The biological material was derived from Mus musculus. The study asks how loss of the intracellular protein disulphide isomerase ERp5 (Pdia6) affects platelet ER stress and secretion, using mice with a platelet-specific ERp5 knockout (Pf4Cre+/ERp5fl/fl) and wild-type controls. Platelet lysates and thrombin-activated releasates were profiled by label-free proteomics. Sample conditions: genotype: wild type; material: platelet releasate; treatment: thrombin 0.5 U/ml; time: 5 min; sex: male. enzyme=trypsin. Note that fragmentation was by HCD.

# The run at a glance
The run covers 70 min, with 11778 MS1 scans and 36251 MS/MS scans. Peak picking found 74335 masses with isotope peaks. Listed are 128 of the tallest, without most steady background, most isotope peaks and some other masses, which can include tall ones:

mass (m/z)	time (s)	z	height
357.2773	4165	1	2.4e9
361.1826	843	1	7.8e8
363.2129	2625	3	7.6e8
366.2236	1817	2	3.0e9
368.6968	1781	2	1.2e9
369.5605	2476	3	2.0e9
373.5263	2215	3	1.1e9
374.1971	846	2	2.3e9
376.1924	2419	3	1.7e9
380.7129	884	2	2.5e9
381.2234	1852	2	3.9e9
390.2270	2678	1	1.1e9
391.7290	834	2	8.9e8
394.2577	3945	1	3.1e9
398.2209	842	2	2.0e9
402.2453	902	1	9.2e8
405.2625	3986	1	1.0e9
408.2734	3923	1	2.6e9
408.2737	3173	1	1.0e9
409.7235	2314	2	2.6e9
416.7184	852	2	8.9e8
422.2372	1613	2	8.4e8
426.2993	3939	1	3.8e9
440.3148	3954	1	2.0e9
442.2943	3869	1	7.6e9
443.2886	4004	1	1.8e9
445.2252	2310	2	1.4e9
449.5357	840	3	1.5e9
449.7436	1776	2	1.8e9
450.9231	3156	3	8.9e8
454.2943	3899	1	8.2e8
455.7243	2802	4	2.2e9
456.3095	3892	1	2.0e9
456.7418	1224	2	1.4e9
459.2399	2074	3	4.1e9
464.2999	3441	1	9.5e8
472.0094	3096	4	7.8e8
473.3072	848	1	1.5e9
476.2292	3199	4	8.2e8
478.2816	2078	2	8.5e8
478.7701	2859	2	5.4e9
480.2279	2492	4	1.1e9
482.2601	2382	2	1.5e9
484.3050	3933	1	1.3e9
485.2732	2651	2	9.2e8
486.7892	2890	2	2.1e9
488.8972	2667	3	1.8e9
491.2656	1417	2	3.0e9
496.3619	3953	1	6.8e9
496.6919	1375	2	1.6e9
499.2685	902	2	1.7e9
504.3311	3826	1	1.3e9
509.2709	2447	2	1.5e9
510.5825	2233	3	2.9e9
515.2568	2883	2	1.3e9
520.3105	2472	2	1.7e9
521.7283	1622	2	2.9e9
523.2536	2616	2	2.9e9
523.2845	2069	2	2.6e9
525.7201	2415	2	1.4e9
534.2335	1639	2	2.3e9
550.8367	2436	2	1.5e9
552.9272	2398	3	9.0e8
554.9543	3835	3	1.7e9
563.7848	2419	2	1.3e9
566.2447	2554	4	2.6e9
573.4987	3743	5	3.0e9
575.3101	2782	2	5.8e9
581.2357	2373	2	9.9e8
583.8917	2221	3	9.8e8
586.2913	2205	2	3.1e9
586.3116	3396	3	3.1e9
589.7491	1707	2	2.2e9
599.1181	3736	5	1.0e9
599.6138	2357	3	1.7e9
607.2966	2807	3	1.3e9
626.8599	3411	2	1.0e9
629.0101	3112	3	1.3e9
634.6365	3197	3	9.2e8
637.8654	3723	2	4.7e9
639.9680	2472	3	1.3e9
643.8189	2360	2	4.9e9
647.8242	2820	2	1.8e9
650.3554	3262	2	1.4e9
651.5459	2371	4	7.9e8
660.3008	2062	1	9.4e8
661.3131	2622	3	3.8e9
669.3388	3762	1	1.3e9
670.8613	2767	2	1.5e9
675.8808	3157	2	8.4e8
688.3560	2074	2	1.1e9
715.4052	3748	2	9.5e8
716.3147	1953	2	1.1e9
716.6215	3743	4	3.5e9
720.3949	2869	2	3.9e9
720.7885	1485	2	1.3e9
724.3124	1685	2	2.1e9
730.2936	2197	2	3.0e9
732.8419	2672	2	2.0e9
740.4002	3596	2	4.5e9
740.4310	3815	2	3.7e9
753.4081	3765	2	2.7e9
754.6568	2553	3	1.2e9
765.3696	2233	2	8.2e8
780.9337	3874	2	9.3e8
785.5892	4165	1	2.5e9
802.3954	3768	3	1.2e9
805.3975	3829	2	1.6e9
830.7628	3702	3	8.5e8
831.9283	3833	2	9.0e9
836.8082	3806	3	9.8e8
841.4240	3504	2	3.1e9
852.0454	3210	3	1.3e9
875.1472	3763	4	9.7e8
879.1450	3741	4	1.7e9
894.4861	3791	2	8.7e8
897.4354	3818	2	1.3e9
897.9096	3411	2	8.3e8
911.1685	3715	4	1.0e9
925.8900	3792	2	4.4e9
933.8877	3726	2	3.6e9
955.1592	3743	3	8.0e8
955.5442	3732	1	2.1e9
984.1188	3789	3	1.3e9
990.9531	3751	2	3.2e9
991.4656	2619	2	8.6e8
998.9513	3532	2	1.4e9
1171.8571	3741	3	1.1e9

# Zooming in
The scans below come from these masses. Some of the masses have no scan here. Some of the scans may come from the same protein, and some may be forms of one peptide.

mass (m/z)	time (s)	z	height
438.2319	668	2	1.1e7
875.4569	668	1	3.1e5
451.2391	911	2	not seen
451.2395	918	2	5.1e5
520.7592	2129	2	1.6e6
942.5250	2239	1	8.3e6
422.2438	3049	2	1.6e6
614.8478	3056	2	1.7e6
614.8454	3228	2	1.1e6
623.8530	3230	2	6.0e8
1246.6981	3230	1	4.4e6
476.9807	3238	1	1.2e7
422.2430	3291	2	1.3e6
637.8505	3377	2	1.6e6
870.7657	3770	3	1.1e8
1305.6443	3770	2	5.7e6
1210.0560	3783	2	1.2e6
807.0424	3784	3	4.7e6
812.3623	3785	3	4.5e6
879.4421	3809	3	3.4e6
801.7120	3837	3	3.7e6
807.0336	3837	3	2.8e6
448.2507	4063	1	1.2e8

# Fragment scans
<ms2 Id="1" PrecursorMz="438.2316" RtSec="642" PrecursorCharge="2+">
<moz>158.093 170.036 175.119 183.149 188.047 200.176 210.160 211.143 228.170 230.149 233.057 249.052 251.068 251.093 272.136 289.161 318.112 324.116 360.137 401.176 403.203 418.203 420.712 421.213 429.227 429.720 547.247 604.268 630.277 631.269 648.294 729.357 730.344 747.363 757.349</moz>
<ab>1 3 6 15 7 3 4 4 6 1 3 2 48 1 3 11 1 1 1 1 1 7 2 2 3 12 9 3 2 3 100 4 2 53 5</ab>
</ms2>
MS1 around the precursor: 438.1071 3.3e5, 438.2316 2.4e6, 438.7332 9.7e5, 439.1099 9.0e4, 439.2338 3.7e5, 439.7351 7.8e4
Ranking:
1. KVTEENR (prob. 0.99)
Protein: Thrombospondin-1 (Thbs1, P35441)
Identified fragments:
* 175.119 = y1 +R
* 289.161 = y2 +N
* 418.203 = y3 +E
* 547.247 = y4 +E
* 648.294 = y5 +T
* 747.363 = y6 +V
* 228.170 = b2 +KV
* 158.093 = y1-NH3
* 272.136 = y2-NH3
* 401.176 = y3-NH3
* 630.277 = y5-H2O
* 631.269 = y5-NH3
* 729.357 = y6-H2O
* 210.160 = b2-H2O
* 211.143 = b2-NH3
* 200.176 = a2
* 429.227 = parent-H2O²⁺
* 429.720 = parent-NH3²⁺

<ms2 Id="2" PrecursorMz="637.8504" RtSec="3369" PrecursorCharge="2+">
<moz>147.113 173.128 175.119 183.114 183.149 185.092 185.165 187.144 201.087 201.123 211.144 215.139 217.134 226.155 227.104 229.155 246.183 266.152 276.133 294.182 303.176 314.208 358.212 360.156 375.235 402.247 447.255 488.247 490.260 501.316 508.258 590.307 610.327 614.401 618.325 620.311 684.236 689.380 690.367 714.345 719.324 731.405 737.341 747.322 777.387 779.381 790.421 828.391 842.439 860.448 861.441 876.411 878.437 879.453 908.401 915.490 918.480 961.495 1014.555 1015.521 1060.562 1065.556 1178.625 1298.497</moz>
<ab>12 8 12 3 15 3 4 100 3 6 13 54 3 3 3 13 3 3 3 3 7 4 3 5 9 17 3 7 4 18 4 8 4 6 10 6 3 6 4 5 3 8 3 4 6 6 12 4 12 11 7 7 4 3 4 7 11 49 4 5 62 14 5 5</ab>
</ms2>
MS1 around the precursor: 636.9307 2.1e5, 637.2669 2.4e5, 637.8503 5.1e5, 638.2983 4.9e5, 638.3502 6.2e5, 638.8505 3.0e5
Ranking:
1. TIVTT[Formyl]LQDSIR (prob. 0.90)
Protein: Thrombospondin-1 (Thbs1, P35441)
Identified fragments:
* 175.119 = y1 +R
* 375.235 = y3 +SI
* 490.260 = y4 +D
* 618.325 = y5 +Q
* 731.405 = y6 +L
* 860.448 = y7 +T[Formyl]
* 961.495 = y8 +T
* 1060.562 = y9 +V
* 215.139 = b2 +TI
* 314.208 = b3 +V
* 358.212 = y3-NH3
* 842.439 = y7-H2O
* 187.144 = a2
* 173.128 = VT-CO internal
* 183.114 = VT-H2O internal
* 201.123 = VT internal

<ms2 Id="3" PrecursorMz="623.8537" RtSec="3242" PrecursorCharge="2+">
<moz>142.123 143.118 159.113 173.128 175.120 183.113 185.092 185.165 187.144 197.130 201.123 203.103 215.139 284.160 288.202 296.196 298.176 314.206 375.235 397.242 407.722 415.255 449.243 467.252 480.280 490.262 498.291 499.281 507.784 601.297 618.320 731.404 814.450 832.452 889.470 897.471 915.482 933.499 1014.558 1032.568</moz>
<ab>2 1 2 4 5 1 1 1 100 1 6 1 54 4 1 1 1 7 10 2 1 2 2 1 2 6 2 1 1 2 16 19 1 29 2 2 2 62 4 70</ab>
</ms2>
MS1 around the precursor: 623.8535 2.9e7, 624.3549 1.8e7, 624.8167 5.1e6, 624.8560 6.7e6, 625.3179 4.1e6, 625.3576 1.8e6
Relative to scan 2, this peptide measures about 27.99 Da lighter. The peaks in common include that scan's b2, b3, y1, y3, y4, y5 and y6. Moved by the same mass: that scan's y7 to 832.452, y8 to 933.499, y9 to 1032.568.
Ranking:
1. TIVTTLQDSIR (prob. 0.99)
Protein: Thrombospondin-1 (Thbs1, P35441)
Identified fragments:
* 175.120 = y1 +R
* 288.202 = y2 +I
* 375.235 = y3 +S
* 490.262 = y4 +D
* 618.320 = y5 +Q
* 731.404 = y6 +L
* 832.452 = y7 +T
* 933.499 = y8 +T
* 467.252 = y8²⁺
* 1032.568 = y9 +V
* 215.139 = b2 +TI
* 314.206 = b3 +V
* 415.255 = b4 +T
* 601.297 = y5-NH3
* 407.722 = y7-H2O²⁺
* 915.482 = y8-H2O
* 1014.558 = y9-H2O
* 507.784 = y9-H2O²⁺
* 197.130 = b2-H2O
* 296.196 = b3-H2O
* 397.242 = b4-H2O
* 498.291 = b5-H2O
* 187.144 = a2
* 173.128 = VT-CO internal
* 183.113 = VT-H2O internal
* 185.092 = TT-H2O internal
* 201.123 = VT internal
* 203.103 = TT internal

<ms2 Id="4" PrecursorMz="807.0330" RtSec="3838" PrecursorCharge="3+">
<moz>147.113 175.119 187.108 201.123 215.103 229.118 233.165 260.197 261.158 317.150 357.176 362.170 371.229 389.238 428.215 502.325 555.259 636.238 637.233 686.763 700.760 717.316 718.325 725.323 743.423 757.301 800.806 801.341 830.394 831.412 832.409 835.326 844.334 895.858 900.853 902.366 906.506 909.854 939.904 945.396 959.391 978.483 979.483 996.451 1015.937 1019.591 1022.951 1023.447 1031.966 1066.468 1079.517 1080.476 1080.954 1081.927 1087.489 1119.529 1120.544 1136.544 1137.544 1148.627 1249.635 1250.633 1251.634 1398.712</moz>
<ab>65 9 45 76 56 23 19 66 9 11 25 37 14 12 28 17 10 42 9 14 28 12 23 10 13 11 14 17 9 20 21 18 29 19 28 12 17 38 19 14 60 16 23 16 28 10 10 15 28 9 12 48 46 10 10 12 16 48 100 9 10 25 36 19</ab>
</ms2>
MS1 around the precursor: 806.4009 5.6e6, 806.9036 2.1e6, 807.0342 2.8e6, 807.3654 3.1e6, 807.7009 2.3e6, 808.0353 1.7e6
Ranking:
1. DLQAIC[Carbamidomethyl]GLSC[Carbamidomethyl]DELSSMVLELK + a calcium ion in place of two protons (+37.947 Da) (site open) (prob. 0.90)
Protein: Thrombospondin-1 (Thbs1, P35441)
Identified fragments:
* 147.113 = y1 +K
* 260.197 = y2 +L
* 389.238 = y3 +E
* 502.325 = y4 +L
* 906.506 = y8
* 1019.591 = y9 +L
* 1148.627 = y10 +E
* 939.904 = y16²⁺
* 996.451 = y17²⁺ +I
* 1031.966 = y18²⁺ +A
* 229.118 = b2 +DL
* 357.176 = b3 +Q
* 428.215 = b4 +A
* 371.229 = y3-H2O
* 1022.951 = y18-H2O²⁺
* 1023.447 = y18-NH3²⁺
* 1087.489 = y19-NH3²⁺
* 201.123 = a2

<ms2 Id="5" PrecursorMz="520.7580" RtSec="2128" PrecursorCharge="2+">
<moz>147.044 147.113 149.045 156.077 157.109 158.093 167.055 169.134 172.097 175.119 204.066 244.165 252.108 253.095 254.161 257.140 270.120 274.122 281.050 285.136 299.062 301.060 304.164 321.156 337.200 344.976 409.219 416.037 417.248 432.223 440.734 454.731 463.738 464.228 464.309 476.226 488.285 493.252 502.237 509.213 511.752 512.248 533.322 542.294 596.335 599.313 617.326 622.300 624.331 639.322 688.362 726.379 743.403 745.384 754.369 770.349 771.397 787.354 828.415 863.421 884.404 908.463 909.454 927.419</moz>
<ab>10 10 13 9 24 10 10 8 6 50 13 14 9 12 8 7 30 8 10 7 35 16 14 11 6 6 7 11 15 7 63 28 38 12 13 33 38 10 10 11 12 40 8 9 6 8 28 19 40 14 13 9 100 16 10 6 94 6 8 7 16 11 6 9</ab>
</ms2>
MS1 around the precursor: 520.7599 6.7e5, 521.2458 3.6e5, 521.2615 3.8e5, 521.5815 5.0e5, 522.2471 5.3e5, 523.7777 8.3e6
Ranking:
1. RPPLC[Carbamidomethyl]FHN (prob. 0.98)
Protein: Thrombospondin-1 (Thbs1, P35441)
Identified fragments:
* 270.120 = y2 +HN
* 787.354 = y6
* 884.404 = y7 +P
* 254.161 = b2 +RP
* 624.331 = b5 +PLC[Carbamidomethyl]
* 771.397 = b6 +F
* 908.463 = b7 +H
* 454.731 = b7²⁺
* 252.108 = y2-H2O
* 253.095 = y2-NH3
* 754.369 = b6-NH3
* 596.335 = a5
* 743.403 = a6
* 511.752 = parent-H2O²⁺
* 512.248 = parent-NH3²⁺

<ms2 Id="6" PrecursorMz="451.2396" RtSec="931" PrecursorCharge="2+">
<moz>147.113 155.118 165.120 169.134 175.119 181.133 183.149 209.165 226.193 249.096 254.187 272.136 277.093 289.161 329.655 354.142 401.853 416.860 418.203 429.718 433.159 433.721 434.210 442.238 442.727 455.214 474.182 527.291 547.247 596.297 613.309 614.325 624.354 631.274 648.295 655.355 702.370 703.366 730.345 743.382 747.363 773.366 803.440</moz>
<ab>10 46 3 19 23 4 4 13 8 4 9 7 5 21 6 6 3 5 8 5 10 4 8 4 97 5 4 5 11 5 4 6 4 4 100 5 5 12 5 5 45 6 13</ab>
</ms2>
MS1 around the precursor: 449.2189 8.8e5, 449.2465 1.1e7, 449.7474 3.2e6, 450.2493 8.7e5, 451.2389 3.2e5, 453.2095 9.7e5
Against scan 1, this peptide measures about 26.02 Da heavier. The peaks in common include that scan's y1, y2, y3, y4, y5 and y6. Moved by the same mass: scan 1's b2 to 254.187.
Ranking:
1. [Delta:H(2)C(2)]-KVTEENR (prob. 0.90)
Protein: Thrombospondin-1 (Thbs1, P35441)
Identified fragments:
* 175.119 = y1 +R
* 289.161 = y2 +N
* 418.203 = y3 +E
* 547.247 = y4 +E
* 648.295 = y5 +T
* 747.363 = y6 +V
* 155.118 = b1 +[Delta:H(2)C(2)]-K
* 254.187 = b2 +V
* 272.136 = y2-NH3
* 631.274 = y5-NH3
* 730.345 = y6-NH3
* 596.297 = b5-NH3
* 226.193 = a2
* 442.238 = parent-H2O²⁺
* 442.727 = parent-NH3²⁺
* 474.182 = TEEN internal

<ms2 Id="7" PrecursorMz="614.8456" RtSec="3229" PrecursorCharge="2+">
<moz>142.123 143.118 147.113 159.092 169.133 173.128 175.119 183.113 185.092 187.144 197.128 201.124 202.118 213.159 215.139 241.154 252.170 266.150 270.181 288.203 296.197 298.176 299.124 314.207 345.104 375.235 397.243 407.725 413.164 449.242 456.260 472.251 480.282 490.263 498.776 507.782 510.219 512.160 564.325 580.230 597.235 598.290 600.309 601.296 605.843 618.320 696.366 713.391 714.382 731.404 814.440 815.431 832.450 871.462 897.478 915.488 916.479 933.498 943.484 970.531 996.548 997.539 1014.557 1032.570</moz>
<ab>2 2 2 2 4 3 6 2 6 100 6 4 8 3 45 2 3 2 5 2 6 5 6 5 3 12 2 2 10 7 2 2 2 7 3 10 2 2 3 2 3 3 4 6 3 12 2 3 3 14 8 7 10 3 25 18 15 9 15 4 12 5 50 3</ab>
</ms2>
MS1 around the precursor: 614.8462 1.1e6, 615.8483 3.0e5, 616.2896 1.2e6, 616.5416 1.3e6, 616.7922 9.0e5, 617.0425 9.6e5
Against scan 3, the neutral mass is about 18.02 Da lighter. The peaks in common include that scan's b3, y1, y2, y3, y4, y5, y6 and y7. Shifted by that mass: scan 3's b4 to 397.243, y8 to 915.488, y9 to 1014.557.
Ranking:
1. TIVT[Dehydrated]TLQDSIR (prob. 0.70)
2. TIVTT[Dehydrated]LQDSIR (prob. 0.20)
The peaks do not settle the modification site.
Protein: Thrombospondin-1 (Thbs1, P35441)
Identified fragments, assuming the first:
* 175.119 = y1 +R
* 288.203 = y2 +I
* 375.235 = y3 +S
* 490.263 = y4 +D
* 618.320 = y5 +Q
* 731.404 = y6 +L
* 832.450 = y7 +T
* 915.488 = y8 +T[Dehydrated]
* 1014.557 = y9 +V
* 507.782 = y9²⁺
* 564.325 = y10²⁺ +I
* 215.139 = b2 +TI
* 314.207 = b3 +V
* 397.243 = b4 +T[Dehydrated]
* 472.251 = y4-H2O
* 600.309 = y5-H2O
* 601.296 = y5-NH3
* 713.391 = y6-H2O
* 714.382 = y6-NH3
* 814.440 = y7-H2O
* 815.431 = y7-NH3
* 407.725 = y7-H2O²⁺
* 897.478 = y8-H2O
* 449.242 = y8-H2O²⁺
* 996.548 = y9-H2O
* 997.539 = y9-NH3
* 498.776 = y9-H2O²⁺
* 197.128 = b2-H2O
* 296.197 = b3-H2O
* 480.282 = b5-H2O
* 187.144 = a2
* 605.843 = parent-H2O²⁺
* 173.128 = SI-CO internal
* 183.113 = VT[Dehydrated] internal
* 185.092 = T[Dehydrated]T internal
* 201.124 = SI internal
* 213.159 = IV internal
* 298.176 = T[Dehydrated]TL internal

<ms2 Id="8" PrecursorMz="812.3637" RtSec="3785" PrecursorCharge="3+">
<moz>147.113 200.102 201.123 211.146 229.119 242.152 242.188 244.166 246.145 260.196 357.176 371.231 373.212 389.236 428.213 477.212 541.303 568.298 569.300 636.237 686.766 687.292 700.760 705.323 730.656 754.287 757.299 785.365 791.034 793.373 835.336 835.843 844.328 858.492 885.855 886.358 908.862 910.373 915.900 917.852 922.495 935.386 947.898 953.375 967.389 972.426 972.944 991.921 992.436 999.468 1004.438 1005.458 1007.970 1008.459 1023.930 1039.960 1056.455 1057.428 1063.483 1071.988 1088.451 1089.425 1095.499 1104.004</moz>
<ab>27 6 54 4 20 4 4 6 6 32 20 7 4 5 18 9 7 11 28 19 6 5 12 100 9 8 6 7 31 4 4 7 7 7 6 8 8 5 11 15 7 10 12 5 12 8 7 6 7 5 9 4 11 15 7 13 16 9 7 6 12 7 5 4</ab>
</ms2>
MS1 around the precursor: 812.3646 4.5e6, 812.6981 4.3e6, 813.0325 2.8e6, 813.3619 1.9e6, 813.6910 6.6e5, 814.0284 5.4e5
Ranking:
1. DLQAIC[Carbamidomethyl]GLSC[Carbamidomethyl]DELSSM[Oxidation]VLELK with a calcium ion in place of two protons (+37.947 Da) (unlocalised) (prob. 0.40)
Protein: Thrombospondin-1 (Thbs1, P35441), if the peptide is right
Identified fragments:
* 147.113 = y1 +K
* 260.196 = y2 +L
* 389.236 = y3 +E
* 922.495 = y8
* 947.898 = y16²⁺
* 1004.438 = y17²⁺ +I
* 1039.960 = y18²⁺ +A
* 229.119 = b2 +DL
* 357.176 = b3 +Q
* 428.213 = b4 +A
* 541.303 = b5 +I
* 242.188 = y2-H2O
* 371.231 = y3-H2O
* 858.492 = y8-CH4SO
* 915.900 = y16-CH4SO²⁺
* 201.123 = a2
* 791.034 = parent-CH4SO³⁺

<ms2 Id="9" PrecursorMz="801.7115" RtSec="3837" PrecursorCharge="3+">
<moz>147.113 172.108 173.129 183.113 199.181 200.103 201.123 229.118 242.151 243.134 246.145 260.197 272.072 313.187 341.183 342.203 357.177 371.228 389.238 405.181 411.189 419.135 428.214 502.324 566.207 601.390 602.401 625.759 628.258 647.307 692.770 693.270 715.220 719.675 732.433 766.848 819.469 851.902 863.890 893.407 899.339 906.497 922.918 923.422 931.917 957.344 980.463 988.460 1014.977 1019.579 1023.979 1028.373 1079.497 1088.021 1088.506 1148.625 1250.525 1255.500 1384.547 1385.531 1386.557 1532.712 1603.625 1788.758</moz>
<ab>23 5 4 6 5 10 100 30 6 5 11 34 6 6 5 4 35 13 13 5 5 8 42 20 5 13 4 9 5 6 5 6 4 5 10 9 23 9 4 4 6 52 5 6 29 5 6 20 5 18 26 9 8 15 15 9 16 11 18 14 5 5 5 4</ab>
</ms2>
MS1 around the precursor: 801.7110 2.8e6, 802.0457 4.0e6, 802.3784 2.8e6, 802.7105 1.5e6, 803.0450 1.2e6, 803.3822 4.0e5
Relative to scan 4, this peptide measures about 15.96 Da lighter. The peaks in common include scan 4's b4, y1, y2, y3, y4, y8, y9 and y10. Moved by the same mass, divided by the ion's charge: scan 4's y16²⁺ to 931.917, y17²⁺ to 988.460, y18²⁺ to 1023.979.
Ranking:
1. DLQAIC[Carbamidomethyl]GLSC[Carbamidomethyl]DELSSMVLELK with a sodium ion in place of a proton (+21.982 Da); the site is not settled (prob. 0.90)
Protein: Thrombospondin-1 (Thbs1, P35441)
Identified fragments:
* 147.113 = y1 +K
* 260.197 = y2 +L
* 389.238 = y3 +E
* 502.324 = y4 +L
* 601.390 = y5 +V
* 732.433 = y6 +M
* 819.469 = y7 +S
* 906.497 = y8 +S
* 1019.579 = y9 +L
* 1148.625 = y10 +E
* 766.848 = y13²⁺ +SC[Carbamidomethyl]D[Cation:Na]
* 851.902 = y15²⁺ +GL
* 931.917 = y16²⁺ +C[Carbamidomethyl]
* 988.460 = y17²⁺ +I
* 1023.979 = y18²⁺ +A
* 229.118 = b2 +DL
* 357.177 = b3 +Q
* 428.214 = b4 +A
* 1255.500 = b11
* 1384.547 = b12 +E
* 371.228 = y3-H2O
* 922.918 = y16-H2O²⁺
* 1014.977 = y18-H2O²⁺
* 1079.497 = y19-NH3²⁺
* 411.189 = b4-NH3
* 201.123 = a2
* 172.108 = QA-CO internal
* 200.103 = QA internal
* 242.151 = LQ internal
* 243.134 = EL internal
* 313.187 = LQA internal
* 342.203 = VLE internal
* 405.181 = SSMV internal
* 923.422 = y16-H2O²⁺ M+1

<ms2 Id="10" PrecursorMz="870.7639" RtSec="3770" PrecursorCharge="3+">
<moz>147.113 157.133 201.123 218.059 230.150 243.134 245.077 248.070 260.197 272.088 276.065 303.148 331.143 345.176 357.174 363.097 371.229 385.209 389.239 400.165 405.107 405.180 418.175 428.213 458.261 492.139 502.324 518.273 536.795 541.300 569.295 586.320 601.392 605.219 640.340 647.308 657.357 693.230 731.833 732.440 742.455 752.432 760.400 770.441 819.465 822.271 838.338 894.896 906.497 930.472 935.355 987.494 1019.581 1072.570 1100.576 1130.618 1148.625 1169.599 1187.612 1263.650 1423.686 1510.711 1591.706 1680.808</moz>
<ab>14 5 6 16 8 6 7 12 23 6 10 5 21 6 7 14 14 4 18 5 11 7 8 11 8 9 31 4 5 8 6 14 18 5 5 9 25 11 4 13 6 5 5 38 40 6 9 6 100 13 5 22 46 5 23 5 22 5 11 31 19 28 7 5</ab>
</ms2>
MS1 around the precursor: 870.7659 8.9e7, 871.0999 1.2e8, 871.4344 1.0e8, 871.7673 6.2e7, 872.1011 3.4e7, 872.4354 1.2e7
Compared with scan 4, this peptide measures about 191.19 Da heavier. Shared peaks include that scan's y1, y2, y3, y4, y8, y9 and y10.
Ranking:
1. TKDLQAIC[Carbamidomethyl]GLSC[Carbamidomethyl]DELSSMVLELK (prob. 0.99)
Protein: Thrombospondin-1 (Thbs1, P35441)
Identified fragments:
* 147.113 = y1 +K
* 260.197 = y2 +L
* 389.239 = y3 +E
* 502.324 = y4 +L
* 601.392 = y5 +V
* 819.465 = y7 +SM
* 906.497 = y8 +S
* 1019.581 = y9 +L
* 1148.625 = y10 +E
* 1263.650 = y11 +D
* 1423.686 = y12 +C[Carbamidomethyl]
* 1510.711 = y13 +S
* 1680.808 = y15 +GL
* 230.150 = b2 +TK
* 345.176 = b3 +D
* 458.261 = b4 +L
* 586.320 = b5 +Q
* 657.357 = b6 +A
* 770.441 = b7 +I
* 930.472 = b8 +C[Carbamidomethyl]
* 987.494 = b9 +G
* 1100.576 = b10 +L
* 1187.612 = b11 +S
* 731.833 = b13²⁺ +C[Carbamidomethyl]D
* 1591.706 = b14 +E
* 371.229 = y3-H2O
* 1130.618 = y10-H2O
* 569.295 = b5-NH3
* 752.432 = b7-H2O
* 1169.599 = b11-H2O
* 201.123 = LS internal
* 218.059 = C[Carbamidomethyl]G internal
* 243.134 = EL internal
* 245.077 = DE internal
* 248.070 = SC[Carbamidomethyl] internal
* 276.065 = C[Carbamidomethyl]D internal
* 331.143 = IC[Carbamidomethyl]G internal
* 357.174 = DLQ internal
* 363.097 = SC[Carbamidomethyl]D internal
* 405.107 = C[Carbamidomethyl]DE internal
* 405.180 = SSMV internal
* 418.175 = C[Carbamidomethyl]GLS internal
* 428.213 = DLQA internal
* 492.139 = SC[Carbamidomethyl]DE internal

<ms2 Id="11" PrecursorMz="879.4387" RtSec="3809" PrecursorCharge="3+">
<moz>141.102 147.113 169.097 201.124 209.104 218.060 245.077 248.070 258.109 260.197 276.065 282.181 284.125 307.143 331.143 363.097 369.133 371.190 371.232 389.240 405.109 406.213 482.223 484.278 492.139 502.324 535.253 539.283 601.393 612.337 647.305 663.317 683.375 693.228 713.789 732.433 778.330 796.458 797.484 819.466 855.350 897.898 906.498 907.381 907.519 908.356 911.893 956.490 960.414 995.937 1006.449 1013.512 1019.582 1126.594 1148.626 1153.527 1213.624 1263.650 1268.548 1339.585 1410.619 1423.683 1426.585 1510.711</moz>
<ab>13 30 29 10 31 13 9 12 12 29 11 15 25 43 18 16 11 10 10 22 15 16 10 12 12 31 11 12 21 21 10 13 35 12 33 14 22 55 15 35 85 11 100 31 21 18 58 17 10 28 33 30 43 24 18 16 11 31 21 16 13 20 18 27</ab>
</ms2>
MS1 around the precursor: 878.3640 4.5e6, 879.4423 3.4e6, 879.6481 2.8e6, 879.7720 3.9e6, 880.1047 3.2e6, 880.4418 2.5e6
Against scan 10, the neutral mass is about 26.02 Da heavier. Recurring here: scan 10's y5, y7, y8, y9, y10, y11, y12 and y13. Moved by the same mass: that scan's b3 to 371.190, b4 to 484.278, b5 to 612.337, b6 to 683.375, b7 to 796.458.
Ranking:
1. [Delta:H(2)C(2)]-TKDLQAIC[Carbamidomethyl]GLSC[Carbamidomethyl]DELSSMVLELK (prob. 0.85)
Protein: Thrombospondin-1 (Thbs1, P35441)
Identified fragments:
* 147.113 = y1 +K
* 260.197 = y2 +L
* 389.240 = y3 +E
* 502.324 = y4 +L
* 601.393 = y5 +V
* 732.433 = y6 +M
* 819.466 = y7 +S
* 906.498 = y8 +S
* 1019.582 = y9 +L
* 1148.626 = y10 +E
* 1263.650 = y11 +D
* 1423.683 = y12 +C[Carbamidomethyl]
* 1510.711 = y13 +S
* 371.190 = b3 +[Delta:H(2)C(2)]-TKD
* 484.278 = b4 +L
* 612.337 = b5 +Q
* 683.375 = b6 +A
* 796.458 = b7 +I
* 956.490 = b8 +C[Carbamidomethyl]
* 1013.512 = b9 +G
* 1126.594 = b10 +L
* 1213.624 = b11 +S
* 371.232 = y3-H2O
* 201.124 = LS internal
* 218.060 = C[Carbamidomethyl]G internal
* 245.077 = DE internal
* 248.070 = SC[Carbamidomethyl] internal
* 276.065 = C[Carbamidomethyl]D internal
* 331.143 = IC[Carbamidomethyl]G internal
* 363.097 = SC[Carbamidomethyl]D internal
* 405.109 = C[Carbamidomethyl]DE internal
* 492.139 = SC[Carbamidomethyl]DE internal

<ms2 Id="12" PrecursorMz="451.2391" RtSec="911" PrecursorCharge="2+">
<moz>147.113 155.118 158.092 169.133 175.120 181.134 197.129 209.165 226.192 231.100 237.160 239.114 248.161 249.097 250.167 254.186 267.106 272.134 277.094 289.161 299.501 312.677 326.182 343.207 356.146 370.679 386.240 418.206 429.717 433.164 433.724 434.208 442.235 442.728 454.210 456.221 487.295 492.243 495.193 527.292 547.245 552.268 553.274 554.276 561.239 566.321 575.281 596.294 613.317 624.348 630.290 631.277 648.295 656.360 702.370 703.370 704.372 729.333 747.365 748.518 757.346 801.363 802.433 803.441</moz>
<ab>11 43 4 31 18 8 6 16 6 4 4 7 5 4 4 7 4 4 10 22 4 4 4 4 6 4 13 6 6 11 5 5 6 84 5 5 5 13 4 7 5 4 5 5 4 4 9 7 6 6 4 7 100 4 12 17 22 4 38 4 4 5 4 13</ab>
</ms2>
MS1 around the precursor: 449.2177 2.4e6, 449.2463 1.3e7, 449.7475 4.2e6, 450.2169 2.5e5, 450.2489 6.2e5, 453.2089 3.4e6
Same precursor as scan 6 and at about the same time. The peaks in common include that scan's b1, b2, y1, y2, y3, y4, y5 and y6.
Ranking:
1. [Delta:H(2)C(2)]-KVTEENR (prob. 0.90)
Protein: Thrombospondin-1 (Thbs1, P35441)
Identified fragments:
* 175.120 = y1 +R
* 289.161 = y2 +N
* 418.206 = y3 +E
* 547.245 = y4 +E
* 648.295 = y5 +T
* 747.365 = y6 +V
* 155.118 = b1 +[Delta:H(2)C(2)]-K
* 254.186 = b2 +V
* 613.317 = b5 +TEE
* 158.092 = y1-NH3
* 272.134 = y2-NH3
* 630.290 = y5-H2O
* 631.277 = y5-NH3
* 237.160 = b2-NH3
* 596.294 = b5-NH3
* 226.192 = a2
* 442.235 = parent-H2O²⁺
* 442.728 = parent-NH3²⁺
* 231.100 = TE internal

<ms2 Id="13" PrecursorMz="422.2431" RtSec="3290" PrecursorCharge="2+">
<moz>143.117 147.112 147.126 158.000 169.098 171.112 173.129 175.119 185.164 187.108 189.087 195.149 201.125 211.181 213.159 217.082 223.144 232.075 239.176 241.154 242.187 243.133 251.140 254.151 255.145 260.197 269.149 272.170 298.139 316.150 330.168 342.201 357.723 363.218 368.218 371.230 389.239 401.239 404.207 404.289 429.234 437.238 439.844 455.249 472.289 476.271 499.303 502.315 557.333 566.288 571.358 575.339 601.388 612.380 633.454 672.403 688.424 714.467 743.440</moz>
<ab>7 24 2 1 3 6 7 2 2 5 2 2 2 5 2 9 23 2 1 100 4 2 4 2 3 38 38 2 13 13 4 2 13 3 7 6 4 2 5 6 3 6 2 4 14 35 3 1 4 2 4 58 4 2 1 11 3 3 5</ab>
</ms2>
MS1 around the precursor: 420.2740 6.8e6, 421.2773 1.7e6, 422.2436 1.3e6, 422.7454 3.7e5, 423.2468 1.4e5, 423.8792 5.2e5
Ranking:
1. [Delta:H(2)C(2)]-ELVSELK (prob. 0.90)
Protein: Thrombospondin-1 (Thbs1, P35441)
Identified fragments:
* 147.112 = y1 +K
* 260.197 = y2 +L
* 389.239 = y3 +E
* 476.271 = y4 +S
* 575.339 = y5 +V
* 688.424 = y6 +L
* 269.149 = b2 +[Delta:H(2)C(2)]-EL
* 368.218 = b3 +V
* 455.249 = b4 +S
* 242.187 = y2-H2O
* 371.230 = y3-H2O
* 557.333 = y5-H2O
* 251.140 = b2-H2O
* 437.238 = b4-H2O
* 241.154 = a2
* 169.098 = VS-H2O internal
* 185.164 = LV-CO internal
* 187.108 = VS internal
* 189.087 = SE-CO internal
* 213.159 = LV internal
* 217.082 = SE internal
* 243.133 = EL internal
* 298.139 = VSE-H2O internal
* 316.150 = VSE internal
* 330.168 = SEL internal
* 429.234 = LVSE internal

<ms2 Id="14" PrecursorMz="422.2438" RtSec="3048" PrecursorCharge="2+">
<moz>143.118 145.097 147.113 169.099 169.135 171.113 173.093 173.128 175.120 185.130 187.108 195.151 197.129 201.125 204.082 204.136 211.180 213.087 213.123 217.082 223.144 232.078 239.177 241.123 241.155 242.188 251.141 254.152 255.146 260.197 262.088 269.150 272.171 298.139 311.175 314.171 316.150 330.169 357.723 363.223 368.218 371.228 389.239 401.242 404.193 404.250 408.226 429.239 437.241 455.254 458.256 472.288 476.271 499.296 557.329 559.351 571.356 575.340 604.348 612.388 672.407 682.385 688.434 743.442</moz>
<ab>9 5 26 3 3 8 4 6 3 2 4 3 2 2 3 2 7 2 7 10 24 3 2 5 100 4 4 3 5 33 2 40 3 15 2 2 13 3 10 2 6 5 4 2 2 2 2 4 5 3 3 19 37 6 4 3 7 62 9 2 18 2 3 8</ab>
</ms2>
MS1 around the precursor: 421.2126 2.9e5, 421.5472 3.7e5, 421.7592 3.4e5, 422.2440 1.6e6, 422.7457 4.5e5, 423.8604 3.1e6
The same precursor as scan 13, but 4 min earlier. The peaks in common include that scan's b2, b3, b4, y1, y2, y3, y4 and y5.
Ranking:
1. [Delta:H(2)C(2)]-ELVSELK (prob. 0.90)
Protein: Thrombospondin-1 (Thbs1, P35441)
Identified fragments:
* 147.113 = y1 +K
* 260.197 = y2 +L
* 389.239 = y3 +E
* 476.271 = y4 +S
* 575.340 = y5 +V
* 269.150 = b2 +[Delta:H(2)C(2)]-EL
* 368.218 = b3 +V
* 455.254 = b4 +S
* 242.188 = y2-H2O
* 371.228 = y3-H2O
* 458.256 = y4-H2O
* 557.329 = y5-H2O
* 251.141 = b2-H2O
* 437.241 = b4-H2O
* 241.155 = a2
* 169.099 = VS-H2O internal
* 187.108 = VS internal
* 217.082 = SE internal
* 298.139 = VSE-H2O internal
* 316.150 = VSE internal

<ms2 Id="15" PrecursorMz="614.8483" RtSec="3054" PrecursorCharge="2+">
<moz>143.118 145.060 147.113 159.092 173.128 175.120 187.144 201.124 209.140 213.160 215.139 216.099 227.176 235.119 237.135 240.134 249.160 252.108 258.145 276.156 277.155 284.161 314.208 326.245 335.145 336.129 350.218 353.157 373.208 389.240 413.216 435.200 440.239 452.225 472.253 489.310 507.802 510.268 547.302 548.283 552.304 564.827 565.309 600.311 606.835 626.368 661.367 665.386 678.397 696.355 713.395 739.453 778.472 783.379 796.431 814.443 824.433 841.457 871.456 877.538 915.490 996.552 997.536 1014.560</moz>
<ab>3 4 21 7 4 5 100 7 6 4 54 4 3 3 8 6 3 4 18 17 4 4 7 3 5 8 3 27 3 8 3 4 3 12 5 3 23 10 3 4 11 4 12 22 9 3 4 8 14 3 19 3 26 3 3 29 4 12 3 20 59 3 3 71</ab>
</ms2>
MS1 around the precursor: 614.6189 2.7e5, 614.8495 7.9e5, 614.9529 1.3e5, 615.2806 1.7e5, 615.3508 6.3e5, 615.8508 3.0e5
Against scan 3, this peptide measures about 18.01 Da lighter. The peaks in common include scan 3's b2, b3 and y1. Moved by the same mass: scan 3's y4 to 472.253, y5 to 600.311, y6 to 713.395, y7 to 814.443, y8 to 915.490.
Ranking:
1. TIVTTLQD[Dehydrated]SIR (prob. 0.50)
2. TIVTTLQDS[Dehydrated]IR (prob. 0.35)
The peaks do not settle the modification site.
Protein: Thrombospondin-1 (Thbs1, P35441)
Identified fragments, assuming the first:
* 175.120 = y1 +R
* 472.253 = y4 +D[Dehydrated]SI
* 600.311 = y5 +Q
* 713.395 = y6 +L
* 814.443 = y7 +T
* 915.490 = y8 +T
* 1014.560 = y9 +V
* 215.139 = b2 +TI
* 314.208 = b3 +V
* 796.431 = y7-H2O
* 996.552 = y9-H2O
* 997.536 = y9-NH3
* 187.144 = a2
* 173.128 = VT-CO internal
* 201.124 = VT internal
* 213.160 = IV internal

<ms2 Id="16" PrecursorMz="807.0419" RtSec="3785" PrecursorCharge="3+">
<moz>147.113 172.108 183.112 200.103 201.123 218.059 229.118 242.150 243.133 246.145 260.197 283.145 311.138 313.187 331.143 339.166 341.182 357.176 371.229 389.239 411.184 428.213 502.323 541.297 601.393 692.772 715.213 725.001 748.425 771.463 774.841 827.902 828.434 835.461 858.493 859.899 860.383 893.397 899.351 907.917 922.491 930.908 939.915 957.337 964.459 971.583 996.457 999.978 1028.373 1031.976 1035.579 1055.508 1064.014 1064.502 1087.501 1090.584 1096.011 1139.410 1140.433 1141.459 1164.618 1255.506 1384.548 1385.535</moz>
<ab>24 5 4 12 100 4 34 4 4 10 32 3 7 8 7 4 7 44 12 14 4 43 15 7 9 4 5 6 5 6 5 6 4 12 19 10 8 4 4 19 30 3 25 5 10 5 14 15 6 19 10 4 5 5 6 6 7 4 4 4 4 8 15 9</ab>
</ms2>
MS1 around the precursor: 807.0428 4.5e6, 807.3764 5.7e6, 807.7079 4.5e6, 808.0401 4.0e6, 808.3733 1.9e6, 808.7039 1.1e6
Against scan 9, the neutral mass is about 15.99 Da heavier. Recurring here: that scan's b4, b11, b12, y1, y2, y3, y4 and y5. Shifted by that mass: scan 9's y6 to 748.425, y7 to 835.461, y8 to 922.491, y9 to 1035.579, y10 to 1164.618.
Ranking:
1. DLQAIC[Carbamidomethyl]GLSC[Carbamidomethyl]DELSSM[Oxidation]VLELK with a sodium ion in place of a proton (+21.982 Da); the site is not settled (prob. 0.90)
Protein: Thrombospondin-1 (Thbs1, P35441)
Identified fragments:
* 147.113 = y1 +K
* 260.197 = y2 +L
* 389.239 = y3 +E
* 502.323 = y4 +L
* 601.393 = y5 +V
* 748.425 = y6 +M[Oxidation]
* 835.461 = y7 +S
* 922.491 = y8 +S
* 1035.579 = y9 +L
* 1164.618 = y10 +E
* 774.841 = y13²⁺ +SC[Carbamidomethyl]D[Cation:Na]
* 859.899 = y15²⁺ +GL
* 939.915 = y16²⁺ +C[Carbamidomethyl]
* 996.457 = y17²⁺ +I
* 1031.976 = y18²⁺ +A
* 1096.011 = y19²⁺ +Q
* 229.118 = b2 +DL
* 357.176 = b3 +Q
* 428.213 = b4 +A
* 541.297 = b5 +I
* 1255.506 = b11
* 1384.548 = b12 +E
* 371.229 = y3-H2O
* 771.463 = y7-CH4SO
* 858.493 = y8-CH4SO
* 827.902 = y15-CH4SO²⁺
* 907.917 = y16-CH4SO²⁺
* 930.908 = y16-H2O²⁺
* 964.459 = y17-CH4SO²⁺
* 999.978 = y18-CH4SO²⁺
* 1087.501 = y19-NH3²⁺
* 339.166 = b3-H2O
* 411.184 = b4-NH3
* 201.123 = a2
* 172.108 = QA-CO internal
* 200.103 = QA internal
* 218.059 = C[Carbamidomethyl]G internal
* 242.150 = LQ internal
* 243.133 = EL internal
* 313.187 = LQA internal
* 331.143 = IC[Carbamidomethyl]G internal

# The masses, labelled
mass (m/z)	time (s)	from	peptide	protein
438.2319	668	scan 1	KVTEENR	Thbs1
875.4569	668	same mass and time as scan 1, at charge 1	KVTEENR	Thbs1
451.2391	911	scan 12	[Delta:H(2)C(2)]-KVTEENR	Thbs1
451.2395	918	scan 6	[Delta:H(2)C(2)]-KVTEENR	Thbs1
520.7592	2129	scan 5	RPPLC[Carbamidomethyl]FHN	Thbs1
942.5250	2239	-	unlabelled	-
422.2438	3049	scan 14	[Delta:H(2)C(2)]-ELVSELK	Thbs1
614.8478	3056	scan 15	TIVTTLQD[Dehydrated]SIR (site uncertain)	Thbs1
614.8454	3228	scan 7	TIVT[Dehydrated]TLQDSIR (site uncertain)	Thbs1
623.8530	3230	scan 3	TIVTTLQDSIR	Thbs1
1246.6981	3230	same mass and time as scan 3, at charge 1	TIVTTLQDSIR	Thbs1
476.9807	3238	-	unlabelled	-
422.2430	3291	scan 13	[Delta:H(2)C(2)]-ELVSELK	Thbs1
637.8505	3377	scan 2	TIVTT[Formyl]LQDSIR	Thbs1
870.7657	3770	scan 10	TKDLQAIC[Carbamidomethyl]GLSC[Carbamidomethyl]DELSSMVLELK	Thbs1
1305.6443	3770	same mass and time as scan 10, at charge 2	TKDLQAIC[Carbamidomethyl]GLSC[Carbamidomethyl]DELSSMVLELK	Thbs1
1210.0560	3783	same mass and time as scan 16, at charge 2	DLQAIC[Carbamidomethyl]GLSC[Carbamidomethyl]DELSSM[Oxidation]VLELK, carrying a sodium ion in place of a proton (+21.982 Da) at an undetermined site	Thbs1
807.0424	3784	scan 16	DLQAIC[Carbamidomethyl]GLSC[Carbamidomethyl]DELSSM[Oxidation]VLELK, carrying a sodium ion in place of a proton (+21.982 Da) at an undetermined site	Thbs1
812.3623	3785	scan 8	DLQAIC[Carbamidomethyl]GLSC[Carbamidomethyl]DELSSM[Oxidation]VLELK + a calcium ion in place of two protons (+37.947 Da) (site open) (only a guess)	Thbs1, if the peptide is right
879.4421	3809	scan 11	[Delta:H(2)C(2)]-TKDLQAIC[Carbamidomethyl]GLSC[Carbamidomethyl]DELSSMVLELK	Thbs1
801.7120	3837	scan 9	DLQAIC[Carbamidomethyl]GLSC[Carbamidomethyl]DELSSMVLELK with a sodium ion in place of a proton (+21.982 Da) (unlocalised)	Thbs1
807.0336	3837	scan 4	DLQAIC[Carbamidomethyl]GLSC[Carbamidomethyl]DELSSMVLELK + a calcium ion in place of two protons (+37.947 Da) (site open)	Thbs1
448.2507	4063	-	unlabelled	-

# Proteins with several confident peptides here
- Scans 1, 2, 3, 4, 5, 6, 7, 9, 10, 11, 12, 13, 14, 15 and 16: 6 peptides of Thrombospondin-1 (Thbs1, P35441). These scans cover residues 263-285 and 289-321 of its 1170 residues. Scan 8 may belong here too.